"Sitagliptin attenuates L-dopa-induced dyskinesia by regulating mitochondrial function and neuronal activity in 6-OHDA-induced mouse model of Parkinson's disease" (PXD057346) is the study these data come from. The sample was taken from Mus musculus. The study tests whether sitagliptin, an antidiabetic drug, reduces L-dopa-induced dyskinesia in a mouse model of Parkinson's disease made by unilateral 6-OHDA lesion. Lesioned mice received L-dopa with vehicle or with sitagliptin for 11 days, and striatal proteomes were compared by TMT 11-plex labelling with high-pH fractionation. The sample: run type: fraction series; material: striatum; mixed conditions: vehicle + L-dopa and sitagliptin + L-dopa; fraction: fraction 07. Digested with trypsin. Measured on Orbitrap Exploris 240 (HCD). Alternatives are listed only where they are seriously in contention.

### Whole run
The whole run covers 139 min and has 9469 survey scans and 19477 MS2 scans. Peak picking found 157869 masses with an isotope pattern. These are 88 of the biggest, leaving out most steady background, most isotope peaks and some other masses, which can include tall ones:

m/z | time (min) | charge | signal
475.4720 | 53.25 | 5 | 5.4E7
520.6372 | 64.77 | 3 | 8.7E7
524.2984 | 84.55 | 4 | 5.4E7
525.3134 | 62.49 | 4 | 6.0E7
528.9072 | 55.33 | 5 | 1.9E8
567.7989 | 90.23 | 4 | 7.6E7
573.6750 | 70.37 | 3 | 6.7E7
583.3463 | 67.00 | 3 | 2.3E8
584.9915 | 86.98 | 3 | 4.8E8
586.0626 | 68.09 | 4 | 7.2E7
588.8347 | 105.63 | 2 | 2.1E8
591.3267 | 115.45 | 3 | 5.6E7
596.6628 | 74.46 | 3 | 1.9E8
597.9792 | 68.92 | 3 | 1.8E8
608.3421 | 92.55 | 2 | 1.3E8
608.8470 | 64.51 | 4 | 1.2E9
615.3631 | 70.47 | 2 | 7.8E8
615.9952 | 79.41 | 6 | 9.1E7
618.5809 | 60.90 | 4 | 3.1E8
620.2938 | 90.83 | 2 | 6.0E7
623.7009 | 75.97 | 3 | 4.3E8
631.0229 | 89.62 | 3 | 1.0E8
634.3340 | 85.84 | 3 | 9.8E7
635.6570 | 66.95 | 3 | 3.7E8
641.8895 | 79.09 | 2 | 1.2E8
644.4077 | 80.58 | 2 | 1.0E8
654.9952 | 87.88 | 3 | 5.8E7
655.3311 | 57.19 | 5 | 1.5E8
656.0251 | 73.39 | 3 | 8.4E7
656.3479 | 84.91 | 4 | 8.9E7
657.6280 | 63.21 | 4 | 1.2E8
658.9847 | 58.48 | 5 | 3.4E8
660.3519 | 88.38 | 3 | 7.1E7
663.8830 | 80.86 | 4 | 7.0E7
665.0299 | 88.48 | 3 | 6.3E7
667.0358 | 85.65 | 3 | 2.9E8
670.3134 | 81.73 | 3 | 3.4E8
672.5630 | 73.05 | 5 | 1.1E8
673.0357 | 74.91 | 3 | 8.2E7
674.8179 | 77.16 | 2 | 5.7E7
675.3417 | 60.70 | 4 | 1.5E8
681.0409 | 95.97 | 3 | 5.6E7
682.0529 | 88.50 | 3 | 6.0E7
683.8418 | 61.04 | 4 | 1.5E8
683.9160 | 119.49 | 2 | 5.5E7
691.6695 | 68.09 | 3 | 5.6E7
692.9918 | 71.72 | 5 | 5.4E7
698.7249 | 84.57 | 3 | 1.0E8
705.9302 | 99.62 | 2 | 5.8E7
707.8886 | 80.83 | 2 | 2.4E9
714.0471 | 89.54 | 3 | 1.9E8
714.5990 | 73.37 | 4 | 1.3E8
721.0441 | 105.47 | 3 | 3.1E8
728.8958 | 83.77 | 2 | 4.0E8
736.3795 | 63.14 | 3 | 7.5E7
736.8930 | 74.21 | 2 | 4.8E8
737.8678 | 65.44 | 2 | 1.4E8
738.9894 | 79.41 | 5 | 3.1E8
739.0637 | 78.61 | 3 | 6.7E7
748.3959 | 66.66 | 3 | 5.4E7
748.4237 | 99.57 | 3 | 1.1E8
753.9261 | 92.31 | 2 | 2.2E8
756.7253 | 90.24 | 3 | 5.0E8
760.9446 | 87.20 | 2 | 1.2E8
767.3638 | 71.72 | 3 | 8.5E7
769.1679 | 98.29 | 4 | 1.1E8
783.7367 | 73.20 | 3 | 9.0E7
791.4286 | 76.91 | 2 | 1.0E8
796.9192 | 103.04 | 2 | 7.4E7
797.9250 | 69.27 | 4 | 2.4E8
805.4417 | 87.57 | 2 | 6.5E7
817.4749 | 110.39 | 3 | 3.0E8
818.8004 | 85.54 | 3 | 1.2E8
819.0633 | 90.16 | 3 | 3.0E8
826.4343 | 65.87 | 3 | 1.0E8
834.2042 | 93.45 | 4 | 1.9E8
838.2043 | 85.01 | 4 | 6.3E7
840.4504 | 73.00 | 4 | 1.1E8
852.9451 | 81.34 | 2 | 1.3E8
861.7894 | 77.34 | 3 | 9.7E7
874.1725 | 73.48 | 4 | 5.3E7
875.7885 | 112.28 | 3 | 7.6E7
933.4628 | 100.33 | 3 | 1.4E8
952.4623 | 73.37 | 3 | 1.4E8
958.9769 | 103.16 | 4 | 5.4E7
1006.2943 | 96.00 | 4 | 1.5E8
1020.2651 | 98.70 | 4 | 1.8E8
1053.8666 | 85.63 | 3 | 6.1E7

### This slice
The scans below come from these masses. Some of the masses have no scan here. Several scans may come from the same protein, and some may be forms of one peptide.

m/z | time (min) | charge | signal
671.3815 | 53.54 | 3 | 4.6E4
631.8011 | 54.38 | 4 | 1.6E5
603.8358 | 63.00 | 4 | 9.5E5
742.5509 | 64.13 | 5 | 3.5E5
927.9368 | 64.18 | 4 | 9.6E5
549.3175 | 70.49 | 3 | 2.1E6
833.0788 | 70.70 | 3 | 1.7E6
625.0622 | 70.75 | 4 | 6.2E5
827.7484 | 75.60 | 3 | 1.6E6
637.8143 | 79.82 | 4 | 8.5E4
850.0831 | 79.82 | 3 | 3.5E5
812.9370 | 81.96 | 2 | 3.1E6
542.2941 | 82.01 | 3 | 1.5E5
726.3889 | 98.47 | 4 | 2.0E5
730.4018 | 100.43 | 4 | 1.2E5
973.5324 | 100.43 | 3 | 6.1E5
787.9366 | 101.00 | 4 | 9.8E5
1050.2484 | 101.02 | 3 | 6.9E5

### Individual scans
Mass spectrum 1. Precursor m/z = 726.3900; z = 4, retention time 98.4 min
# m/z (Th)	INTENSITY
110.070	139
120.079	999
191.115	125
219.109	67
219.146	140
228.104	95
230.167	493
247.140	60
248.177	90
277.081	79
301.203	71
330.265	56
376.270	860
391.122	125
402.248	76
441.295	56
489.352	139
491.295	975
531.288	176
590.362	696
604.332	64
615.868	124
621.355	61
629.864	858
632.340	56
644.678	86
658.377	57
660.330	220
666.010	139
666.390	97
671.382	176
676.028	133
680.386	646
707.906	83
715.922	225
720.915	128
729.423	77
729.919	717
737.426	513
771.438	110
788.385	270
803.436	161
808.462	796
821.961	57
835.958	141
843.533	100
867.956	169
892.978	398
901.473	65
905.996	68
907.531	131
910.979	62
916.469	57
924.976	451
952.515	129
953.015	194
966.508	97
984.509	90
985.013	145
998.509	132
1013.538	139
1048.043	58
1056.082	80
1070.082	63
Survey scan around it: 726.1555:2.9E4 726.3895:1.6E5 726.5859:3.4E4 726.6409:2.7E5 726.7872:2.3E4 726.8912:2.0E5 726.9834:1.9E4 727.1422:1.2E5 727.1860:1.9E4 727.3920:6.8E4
Candidate: (+229.16)-ATEEQLK(+229.16)TVM(+15.99)ENFVAFVDK(+229.16) (99%)
Assigned peaks:
- y1, 376.270
- y2, 491.295
- y3, 590.362
- y4, 737.426
- y5, 808.462
- y6, 907.531
- b1, 301.203
- b2, 402.248
- b3, 531.288
- b4, 660.330
- b5, 788.385
- b6, 901.473
- b7^2, 629.864
- b8^2, 680.386
- b9^2, 729.919
- b10^2, 803.436
- b11^2, 867.956
- b12^2, 924.976
- b13^2, 998.509
- b14^2, 1048.043
- b7-17^2, 621.355
- b8-18^2, 671.382
- b9-18^2, 720.915
- b12-17^2, 916.469
- internal-AF-28, 191.115
- internal-AF, 219.109
- internal-FV-28, 219.146
- internal-FV, 247.140
- internal-M(+15.99)E, 277.081
- internal-M(+15.99)EN, 391.122
- imm. F, 120.079
- cleaved tag, 230.167

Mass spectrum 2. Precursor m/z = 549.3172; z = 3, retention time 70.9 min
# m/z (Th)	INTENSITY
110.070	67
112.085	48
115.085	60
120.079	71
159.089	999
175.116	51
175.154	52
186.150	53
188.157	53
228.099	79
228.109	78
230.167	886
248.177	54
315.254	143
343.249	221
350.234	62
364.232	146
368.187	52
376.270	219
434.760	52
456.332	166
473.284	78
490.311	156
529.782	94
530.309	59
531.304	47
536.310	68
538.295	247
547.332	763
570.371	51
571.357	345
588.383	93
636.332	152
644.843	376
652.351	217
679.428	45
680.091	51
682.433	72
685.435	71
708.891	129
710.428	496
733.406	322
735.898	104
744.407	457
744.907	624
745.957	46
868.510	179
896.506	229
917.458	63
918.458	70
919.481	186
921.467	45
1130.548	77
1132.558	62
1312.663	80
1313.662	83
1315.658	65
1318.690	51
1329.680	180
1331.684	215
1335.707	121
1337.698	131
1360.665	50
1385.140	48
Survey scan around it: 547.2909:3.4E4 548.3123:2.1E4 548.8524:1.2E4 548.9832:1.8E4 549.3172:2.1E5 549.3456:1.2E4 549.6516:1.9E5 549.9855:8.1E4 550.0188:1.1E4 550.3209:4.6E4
Candidate: (+229.16)-ILDRWWGNK(+229.16) (99%)
Assigned peaks:
- y1, 376.270
- y2, 490.311
- y3, 547.332
- y4, 733.406
- y5, 919.481
- y6^2, 538.295
- y8^2, 652.351
- b1, 343.249
- b2, 456.332
- b3, 571.357
- b4^2, 364.232
- y2-17, 473.284
- y3-17, 530.309
- y6-17^2, 529.782
- b4-17, 710.428
- b5-17, 896.506
- a1, 315.254
- imm. R-17, 112.085
- imm. W, 159.089
- cleaved tag, 230.167

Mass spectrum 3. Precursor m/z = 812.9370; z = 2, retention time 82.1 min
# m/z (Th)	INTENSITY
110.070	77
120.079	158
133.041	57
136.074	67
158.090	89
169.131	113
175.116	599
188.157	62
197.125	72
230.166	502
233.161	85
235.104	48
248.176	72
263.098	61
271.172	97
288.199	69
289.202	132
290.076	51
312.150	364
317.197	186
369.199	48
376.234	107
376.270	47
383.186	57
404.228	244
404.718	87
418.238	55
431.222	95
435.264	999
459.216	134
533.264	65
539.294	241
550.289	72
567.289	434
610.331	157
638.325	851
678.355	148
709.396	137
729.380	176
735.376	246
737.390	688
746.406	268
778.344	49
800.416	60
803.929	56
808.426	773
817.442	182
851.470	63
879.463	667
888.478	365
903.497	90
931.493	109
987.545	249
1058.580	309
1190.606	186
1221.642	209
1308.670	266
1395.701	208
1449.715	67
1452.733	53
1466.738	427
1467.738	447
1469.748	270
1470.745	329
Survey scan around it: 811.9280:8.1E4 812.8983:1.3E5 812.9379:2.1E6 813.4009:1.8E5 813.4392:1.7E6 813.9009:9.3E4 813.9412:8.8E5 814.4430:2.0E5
Candidate: (+229.16)-SSYAVAAPVDFLR (99%)
Assigned peaks:
- y1, 175.116
- y2, 288.199
- y3, 435.264
- y4, 550.289
- y6, 746.406
- y7, 817.442
- y8, 888.478
- y9, 987.545
- y10, 1058.580
- y11, 1221.642
- y12, 1308.670
- b1, 317.197
- b2, 404.228
- b3, 567.289
- b4, 638.325
- b5, 737.390
- b6, 808.426
- b7, 879.463
- b10, 1190.606
- y1-17, 158.090
- y2-17, 271.172
- y3-17, 418.238
- y4-17, 533.264
- y6-17, 729.380
- y7-17, 800.416
- a1, 289.202
- a2, 376.234
- a3, 539.294
- a4, 610.331
- a5, 709.396
- a7, 851.470
- precursor-18^2, 803.929
- internal-PV-28, 169.131
- internal-PV, 197.125
- internal-YA, 235.104
- internal-DF, 263.098
- internal-PVD, 312.150
- internal-APVD, 383.186
- internal-PVDF, 459.216
- imm. F, 120.079
- imm. Y, 136.074
- cleaved tag, 230.166

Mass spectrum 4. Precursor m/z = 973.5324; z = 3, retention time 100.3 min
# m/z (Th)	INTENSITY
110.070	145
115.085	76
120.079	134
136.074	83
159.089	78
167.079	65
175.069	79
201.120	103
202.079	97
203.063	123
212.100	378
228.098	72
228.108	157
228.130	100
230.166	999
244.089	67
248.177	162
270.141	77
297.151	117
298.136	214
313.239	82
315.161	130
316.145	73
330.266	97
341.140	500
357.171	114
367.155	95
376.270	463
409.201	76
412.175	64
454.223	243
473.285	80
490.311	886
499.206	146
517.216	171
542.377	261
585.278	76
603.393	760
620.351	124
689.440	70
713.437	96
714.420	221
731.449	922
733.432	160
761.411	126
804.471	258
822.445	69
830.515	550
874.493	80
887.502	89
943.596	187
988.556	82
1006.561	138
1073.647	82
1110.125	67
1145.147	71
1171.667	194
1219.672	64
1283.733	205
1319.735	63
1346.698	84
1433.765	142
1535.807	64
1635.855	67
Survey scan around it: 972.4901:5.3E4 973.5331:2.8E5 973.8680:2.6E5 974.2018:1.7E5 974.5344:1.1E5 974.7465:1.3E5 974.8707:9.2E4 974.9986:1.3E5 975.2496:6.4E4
Candidate: DSLNSIALK(+229.16)FDTTPNELVQLNK(+229.16) (99%)
Assigned peaks:
- y1, 376.270
- y2, 490.311
- y3, 603.393
- y4, 731.449
- y5, 830.515
- y6, 943.596
- y9, 1283.733
- y16^2, 1145.147
- b2, 203.063
- b3, 316.145
- b5, 517.216
- b9, 1171.667
- b11, 1433.765
- b13, 1635.855
- y2-17, 473.285
- y4-18, 713.437
- y4-17, 714.420
- b3-18, 298.136
- b4-18, 412.175
- b5-18, 499.206
- a2, 175.069
- internal-SL, 201.120
- internal-NS, 202.079
- internal-PN, 212.100
- internal-LN, 228.130
- internal-NE, 244.089
- internal-SLN-18, 297.151
- internal-SLN, 315.161
- internal-PNE, 341.140
- internal-NEL, 357.171
- internal-PNEL, 454.223
- internal-ALK(+229.16), 542.377
- internal-K(+229.16)FD, 620.351
- internal-ALK(+229.16)F, 689.440
- internal-LK(+229.16)FD, 733.432
- imm. F, 120.079
- cleaved tag, 230.166

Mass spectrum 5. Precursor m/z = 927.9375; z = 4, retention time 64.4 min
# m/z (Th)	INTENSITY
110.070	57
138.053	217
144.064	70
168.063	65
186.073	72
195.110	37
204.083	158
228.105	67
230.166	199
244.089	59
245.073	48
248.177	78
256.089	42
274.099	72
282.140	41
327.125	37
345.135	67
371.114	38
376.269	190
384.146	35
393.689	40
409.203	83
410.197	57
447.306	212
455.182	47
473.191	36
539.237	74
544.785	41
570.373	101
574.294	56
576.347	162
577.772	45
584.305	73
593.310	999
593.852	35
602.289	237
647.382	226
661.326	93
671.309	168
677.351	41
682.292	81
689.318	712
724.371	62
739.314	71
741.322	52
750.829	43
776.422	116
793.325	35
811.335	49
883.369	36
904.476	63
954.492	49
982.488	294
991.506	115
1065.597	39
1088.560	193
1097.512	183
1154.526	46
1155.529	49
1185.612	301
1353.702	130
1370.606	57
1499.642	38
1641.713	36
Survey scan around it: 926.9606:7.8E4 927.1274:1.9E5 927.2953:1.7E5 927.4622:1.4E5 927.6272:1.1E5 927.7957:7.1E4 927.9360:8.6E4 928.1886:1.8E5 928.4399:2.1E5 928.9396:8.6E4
Candidate: (+229.16)-GEGESPPVN(+0.98)GTDEAAGATGDAIEPAPPSQEAEAK(+229.16) (90%)
Assigned peaks:
- y1, 376.269
- y2, 447.306
- y3, 576.347
- y4, 647.382
- y5, 776.422
- y6, 904.476
- y7, 991.506
- y8, 1088.560
- y8^2, 544.785
- y9, 1185.612
- y9^2, 593.310
- y11, 1353.702
- y11^2, 677.351
- b4, 602.289
- b5, 689.318
- b8, 982.488
- b9, 1097.512
- b10, 1154.526
- b12, 1370.606
- b13, 1499.642
- b15, 1641.713
- y9-18^2, 584.305
- b5-18, 671.309
- a4, 574.294
- a5, 661.326
- a8, 954.492
- internal-PP, 195.110
- internal-GDA, 244.089
- internal-DE, 245.073
- internal-GES-18, 256.089
- internal-GES, 274.099
- internal-SPP, 282.140
- internal-SQE-18, 327.125
- internal-SQE, 345.135
- internal-PPVN(+0.98), 409.203
- internal-PPSQ, 410.197
- internal-PPSQE, 539.237
- cleaved tag, 230.166
- b10 M+1, 1155.529

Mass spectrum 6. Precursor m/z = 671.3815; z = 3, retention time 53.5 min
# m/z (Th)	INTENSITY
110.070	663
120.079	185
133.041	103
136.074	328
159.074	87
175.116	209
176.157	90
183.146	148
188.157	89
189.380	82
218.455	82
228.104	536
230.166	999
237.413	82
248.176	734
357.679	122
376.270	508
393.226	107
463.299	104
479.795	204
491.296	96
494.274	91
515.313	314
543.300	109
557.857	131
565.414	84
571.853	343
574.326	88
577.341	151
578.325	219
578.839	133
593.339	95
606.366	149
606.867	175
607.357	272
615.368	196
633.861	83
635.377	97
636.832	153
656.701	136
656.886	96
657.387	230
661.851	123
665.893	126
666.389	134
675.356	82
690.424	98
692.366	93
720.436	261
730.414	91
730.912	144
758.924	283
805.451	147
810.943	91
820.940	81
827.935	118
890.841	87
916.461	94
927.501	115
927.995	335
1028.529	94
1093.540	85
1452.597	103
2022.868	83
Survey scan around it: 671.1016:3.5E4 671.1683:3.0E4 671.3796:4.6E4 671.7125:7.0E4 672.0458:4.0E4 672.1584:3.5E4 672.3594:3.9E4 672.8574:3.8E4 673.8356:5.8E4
Candidate: (+229.16)-YTLITTREDINSK(+229.16) (90%)
Assigned peaks:
- y1, 376.270
- y2, 463.299
- y3, 577.341
- y4, 690.424
- y5, 805.451
- b1, 393.226
- b2, 494.274
- b3, 607.357
- b4, 720.436
- b9^2, 661.851
- imm. Y, 136.074
- cleaved tag, 230.166

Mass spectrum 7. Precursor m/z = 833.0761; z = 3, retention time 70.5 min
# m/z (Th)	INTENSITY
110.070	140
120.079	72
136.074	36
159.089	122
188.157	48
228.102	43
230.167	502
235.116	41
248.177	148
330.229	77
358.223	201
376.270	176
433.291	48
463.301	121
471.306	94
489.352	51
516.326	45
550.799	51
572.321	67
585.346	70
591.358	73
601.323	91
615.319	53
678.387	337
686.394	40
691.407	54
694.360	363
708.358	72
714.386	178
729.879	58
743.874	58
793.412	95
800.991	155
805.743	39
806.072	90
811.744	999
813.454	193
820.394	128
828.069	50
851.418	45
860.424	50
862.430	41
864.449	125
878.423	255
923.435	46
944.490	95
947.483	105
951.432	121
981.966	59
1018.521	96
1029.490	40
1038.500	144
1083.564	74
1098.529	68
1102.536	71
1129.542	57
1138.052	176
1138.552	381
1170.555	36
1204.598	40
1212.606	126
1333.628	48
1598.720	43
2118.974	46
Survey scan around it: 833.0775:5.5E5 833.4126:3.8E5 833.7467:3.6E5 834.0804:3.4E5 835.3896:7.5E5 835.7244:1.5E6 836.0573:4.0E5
Candidate: (+229.16)-QINEVMREWAM(+15.99)ADSQSK(+229.16) (99%)
Assigned peaks:
- y1, 376.270
- y2, 463.301
- y3, 591.358
- y4, 678.387
- y5, 793.412
- y6, 864.449
- b1, 358.223
- b2, 471.306
- b3, 585.346
- b4, 714.386
- b5, 813.454
- b6, 944.490
- b7^2, 550.799
- b8^2, 615.319
- b9^2, 708.358
- b10^2, 743.874
- y7-64, 947.483
- y8-64, 1018.521
- y9-64, 1204.598
- b7-17, 1083.564
- b8-17, 1212.606
- a1, 330.229
- a4, 686.394
- precursor-64^3, 811.744
- imm. W, 159.089
- cleaved tag, 230.167

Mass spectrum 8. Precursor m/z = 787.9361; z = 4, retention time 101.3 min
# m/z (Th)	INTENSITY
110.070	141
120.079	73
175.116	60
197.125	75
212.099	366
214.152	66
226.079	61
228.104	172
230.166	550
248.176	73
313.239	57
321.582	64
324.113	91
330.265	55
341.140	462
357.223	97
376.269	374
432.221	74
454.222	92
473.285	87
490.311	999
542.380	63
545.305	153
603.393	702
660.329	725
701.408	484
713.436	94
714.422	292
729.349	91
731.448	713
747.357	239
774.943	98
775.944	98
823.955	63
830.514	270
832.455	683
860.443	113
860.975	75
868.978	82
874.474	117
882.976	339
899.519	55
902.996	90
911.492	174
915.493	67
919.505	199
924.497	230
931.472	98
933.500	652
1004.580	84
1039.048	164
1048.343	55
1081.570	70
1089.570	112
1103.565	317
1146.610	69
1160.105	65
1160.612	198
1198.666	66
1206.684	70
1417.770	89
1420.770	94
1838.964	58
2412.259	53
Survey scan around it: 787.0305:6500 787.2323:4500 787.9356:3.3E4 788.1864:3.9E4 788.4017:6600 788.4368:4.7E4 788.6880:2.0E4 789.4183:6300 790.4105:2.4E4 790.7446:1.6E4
Relative to scan 4, this peptide measures about 230.14 Da heavier. Recurring here: that scan's y1, y2, y3, y4 and y5. Moved by the same mass: that scan's b5 to 747.357.
Candidate: (+229.16)-DSLN(+0.98)SIALK(+229.16)FDTTPNELVQLNK(+229.16) (99%)
Assigned peaks:
- y1, 376.269
- y2, 490.311
- y3, 603.393
- y4, 731.448
- y5, 830.514
- b2, 432.221
- b3, 545.305
- b4, 660.329
- b5, 747.357
- b6, 860.443
- b7, 931.472
- b9^2, 701.408
- b10^2, 774.943
- b11^2, 832.455
- b12^2, 882.976
- b13^2, 933.500
- b15^2, 1039.048
- b16^2, 1103.565
- b17^2, 1160.105
- y2-17, 473.285
- y4-18, 713.436
- y4-17, 714.422
- b5-18, 729.349
- b13-18^2, 924.497
- internal-PN, 212.099
- internal-PNE, 341.140
- internal-PNEL, 454.222
- internal-ALK(+229.16), 542.380
- imm. F, 120.079
- cleaved tag, 230.166

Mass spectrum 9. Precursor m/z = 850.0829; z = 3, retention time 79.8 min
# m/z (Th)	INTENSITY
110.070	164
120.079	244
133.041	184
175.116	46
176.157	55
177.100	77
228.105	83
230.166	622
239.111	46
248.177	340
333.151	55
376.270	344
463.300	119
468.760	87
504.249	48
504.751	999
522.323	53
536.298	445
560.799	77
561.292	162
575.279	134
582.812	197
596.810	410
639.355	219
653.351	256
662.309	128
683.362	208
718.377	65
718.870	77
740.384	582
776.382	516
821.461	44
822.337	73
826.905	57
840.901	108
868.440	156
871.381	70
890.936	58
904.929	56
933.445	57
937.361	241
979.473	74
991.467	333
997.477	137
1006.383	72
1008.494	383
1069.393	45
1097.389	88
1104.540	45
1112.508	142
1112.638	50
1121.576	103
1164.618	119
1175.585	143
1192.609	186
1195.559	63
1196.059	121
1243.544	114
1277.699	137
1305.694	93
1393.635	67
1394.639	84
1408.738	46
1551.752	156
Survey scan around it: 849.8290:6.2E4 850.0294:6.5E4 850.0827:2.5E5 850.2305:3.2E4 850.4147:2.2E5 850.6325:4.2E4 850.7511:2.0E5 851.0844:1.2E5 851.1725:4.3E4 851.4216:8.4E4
Candidate: (+229.16)-WYRTGDIALMDEQGFC(+57.02)K(+229.16) (99%)
Assigned peaks:
- y1, 376.270
- y2, 536.298
- y3, 683.362
- y4, 740.384
- y5, 868.440
- y6, 997.477
- y7, 1112.508
- y8, 1243.544
- b6, 1008.494
- b6^2, 504.751
- b7, 1121.576
- b7^2, 561.292
- b8, 1192.609
- b8^2, 596.810
- b9, 1305.694
- b9^2, 653.351
- b10^2, 718.870
- b11, 1551.752
- b11^2, 776.382
- b12^2, 840.901
- b13^2, 904.929
- b14^2, 933.445
- y6-18, 979.473
- b3-17, 718.377
- b6-17, 991.467
- b7-17, 1104.540
- b8-17, 1175.585
- a8, 1164.618
- a9, 1277.699
- internal-QGF, 333.151
- imm. F, 120.079
- imm. C(cam), 133.041
- cleaved tag, 230.166

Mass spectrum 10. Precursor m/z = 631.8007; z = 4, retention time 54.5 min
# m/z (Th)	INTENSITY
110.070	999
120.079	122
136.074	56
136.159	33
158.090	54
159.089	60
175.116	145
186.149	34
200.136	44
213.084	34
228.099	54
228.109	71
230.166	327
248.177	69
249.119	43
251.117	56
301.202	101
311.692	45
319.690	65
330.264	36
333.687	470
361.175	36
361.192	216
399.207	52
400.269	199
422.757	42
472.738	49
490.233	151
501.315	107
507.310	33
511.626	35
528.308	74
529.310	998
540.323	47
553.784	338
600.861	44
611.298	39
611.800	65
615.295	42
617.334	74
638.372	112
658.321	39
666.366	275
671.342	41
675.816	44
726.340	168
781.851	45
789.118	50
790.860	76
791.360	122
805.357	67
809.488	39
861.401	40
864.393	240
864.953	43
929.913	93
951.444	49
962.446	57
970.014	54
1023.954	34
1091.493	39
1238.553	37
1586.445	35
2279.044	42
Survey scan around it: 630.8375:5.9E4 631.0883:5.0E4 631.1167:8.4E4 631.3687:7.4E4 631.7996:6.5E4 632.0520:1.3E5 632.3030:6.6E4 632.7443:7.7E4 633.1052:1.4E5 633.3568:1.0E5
Candidate: (+229.16)-AVEHMFETEDGSK(+229.16)DEWR (99%)
Assigned peaks:
- y1, 175.116
- y2, 361.192
- y3, 490.233
- y7^2, 553.784
- y8^2, 611.298
- y9^2, 675.816
- y10^2, 726.340
- y11^2, 790.860
- y12^2, 864.393
- y13^2, 929.913
- b1, 301.202
- b2, 400.269
- b3, 529.310
- b4, 666.366
- b4^2, 333.687
- b5^2, 399.207
- b6^2, 472.738
- y1-17, 158.090
- a3, 501.315
- a4, 638.372
- internal-DGSK(+229.16), 617.334
- imm. H, 110.070
- imm. F, 120.079
- imm. W, 159.089
- cleaved tag, 230.166
- y11^2 M+1, 791.360

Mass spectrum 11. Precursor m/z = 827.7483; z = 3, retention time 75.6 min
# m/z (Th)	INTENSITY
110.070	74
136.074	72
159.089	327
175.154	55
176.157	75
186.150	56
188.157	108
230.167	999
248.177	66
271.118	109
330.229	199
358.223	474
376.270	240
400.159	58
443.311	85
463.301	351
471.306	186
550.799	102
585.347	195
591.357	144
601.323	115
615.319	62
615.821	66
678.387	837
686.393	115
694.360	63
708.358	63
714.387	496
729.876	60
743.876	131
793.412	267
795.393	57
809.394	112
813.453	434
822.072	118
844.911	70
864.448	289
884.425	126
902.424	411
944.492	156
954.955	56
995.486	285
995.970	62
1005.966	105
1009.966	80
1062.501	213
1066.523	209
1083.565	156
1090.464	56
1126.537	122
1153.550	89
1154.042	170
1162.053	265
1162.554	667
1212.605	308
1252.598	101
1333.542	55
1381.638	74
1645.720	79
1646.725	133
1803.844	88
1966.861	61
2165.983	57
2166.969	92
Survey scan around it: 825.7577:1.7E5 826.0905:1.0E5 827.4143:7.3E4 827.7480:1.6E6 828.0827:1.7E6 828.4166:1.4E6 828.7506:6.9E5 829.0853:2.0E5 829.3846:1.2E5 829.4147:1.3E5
Relative to scan 7, this peptide measures about 15.98 Da lighter. Shared peaks include scan 7's b9^2, b10^2, y1, y2, y3, y4, y5 and y6.
Candidate: (+229.16)-QINEVMREWAMADSQSK(+229.16) (99%)
Assigned peaks:
- y1, 376.270
- y2, 463.301
- y3, 591.357
- y4, 678.387
- y5, 793.412
- y6, 864.448
- y7, 995.486
- y8, 1066.523
- y9, 1252.598
- y10, 1381.638
- y13^2, 884.425
- y15^2, 1005.966
- y16^2, 1062.501
- b1, 358.223
- b2, 471.306
- b3, 585.347
- b4, 714.387
- b5, 813.453
- b6, 944.492
- b7^2, 550.799
- b8^2, 615.319
- b9^2, 708.358
- b10^2, 743.876
- b11^2, 809.394
- b12^2, 844.911
- b13, 1803.844
- b13^2, 902.424
- b15^2, 1009.966
- b7-17, 1083.565
- b8-17, 1212.605
- a1, 330.229
- a2, 443.311
- a4, 686.393
- precursor-17^3, 822.072
- imm. W, 159.089
- cleaved tag, 230.167
- b8^2 M+1, 615.821

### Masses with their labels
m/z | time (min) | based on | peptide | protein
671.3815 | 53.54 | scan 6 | (+229.16)-YTLITTREDINSK(+229.16) | a variant or close relative of Oxr1
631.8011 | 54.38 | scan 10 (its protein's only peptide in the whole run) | (+229.16)-AVEHMFETEDGSK(+229.16)DEWR | Spin1 (rests on one peptide)
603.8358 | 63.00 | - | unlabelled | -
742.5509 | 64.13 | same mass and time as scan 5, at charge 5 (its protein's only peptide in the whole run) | (+229.16)-GEGESPPVN(+0.98)GTDEAAGATGDAIEPAPPSQEAEAK(+229.16) | Marcksl1 (rests on one peptide)
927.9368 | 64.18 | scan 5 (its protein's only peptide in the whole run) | (+229.16)-GEGESPPVN(+0.98)GTDEAAGATGDAIEPAPPSQEAEAK(+229.16) | Marcksl1 (rests on one peptide)
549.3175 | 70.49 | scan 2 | (+229.16)-ILDRWWGNK(+229.16) | Pitpnm1
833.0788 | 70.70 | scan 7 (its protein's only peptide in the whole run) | (+229.16)-QINEVMREWAM(+15.99)ADSQSK(+229.16) | Aplp1 (rests on one peptide)
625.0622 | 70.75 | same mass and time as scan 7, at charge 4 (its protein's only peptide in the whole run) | (+229.16)-QINEVMREWAM(+15.99)ADSQSK(+229.16) | Aplp1 (rests on one peptide)
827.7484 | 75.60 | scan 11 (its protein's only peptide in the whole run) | (+229.16)-QINEVMREWAMADSQSK(+229.16) | Aplp1 (rests on one peptide)
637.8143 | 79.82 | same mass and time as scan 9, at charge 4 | (+229.16)-WYRTGDIALMDEQGFC(+57.02)K(+229.16) | Acsf2
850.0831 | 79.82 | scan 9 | (+229.16)-WYRTGDIALMDEQGFC(+57.02)K(+229.16) | Acsf2
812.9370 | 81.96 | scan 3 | (+229.16)-SSYAVAAPVDFLR | Pitpnm1
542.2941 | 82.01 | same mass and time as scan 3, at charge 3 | (+229.16)-SSYAVAAPVDFLR | Pitpnm1
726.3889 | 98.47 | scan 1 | (+229.16)-ATEEQLK(+229.16)TVM(+15.99)ENFVAFVDK(+229.16) | ALB of Bos taurus, a contaminant
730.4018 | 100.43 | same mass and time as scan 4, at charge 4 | DSLNSIALK(+229.16)FDTTPNELVQLNK(+229.16) | Oxr1
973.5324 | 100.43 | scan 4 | DSLNSIALK(+229.16)FDTTPNELVQLNK(+229.16) | Oxr1
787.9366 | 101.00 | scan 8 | (+229.16)-DSLN(+0.98)SIALK(+229.16)FDTTPNELVQLNK(+229.16) | Oxr1
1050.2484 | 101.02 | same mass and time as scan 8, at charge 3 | (+229.16)-DSLN(+0.98)SIALK(+229.16)FDTTPNELVQLNK(+229.16) | Oxr1

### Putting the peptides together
- Scans 2 and 3: 2 peptides of Membrane-associated phosphatidylinositol transfer protein 1 (Pitpnm1, O35954). These scans cover residues 827-835 and 1189-1201 of its 1243 residues.
- Scans 4, 6 and 8: 2 peptides of Oxidation resistance protein 1 (Oxr1, Q4KMM3) or of its close relatives.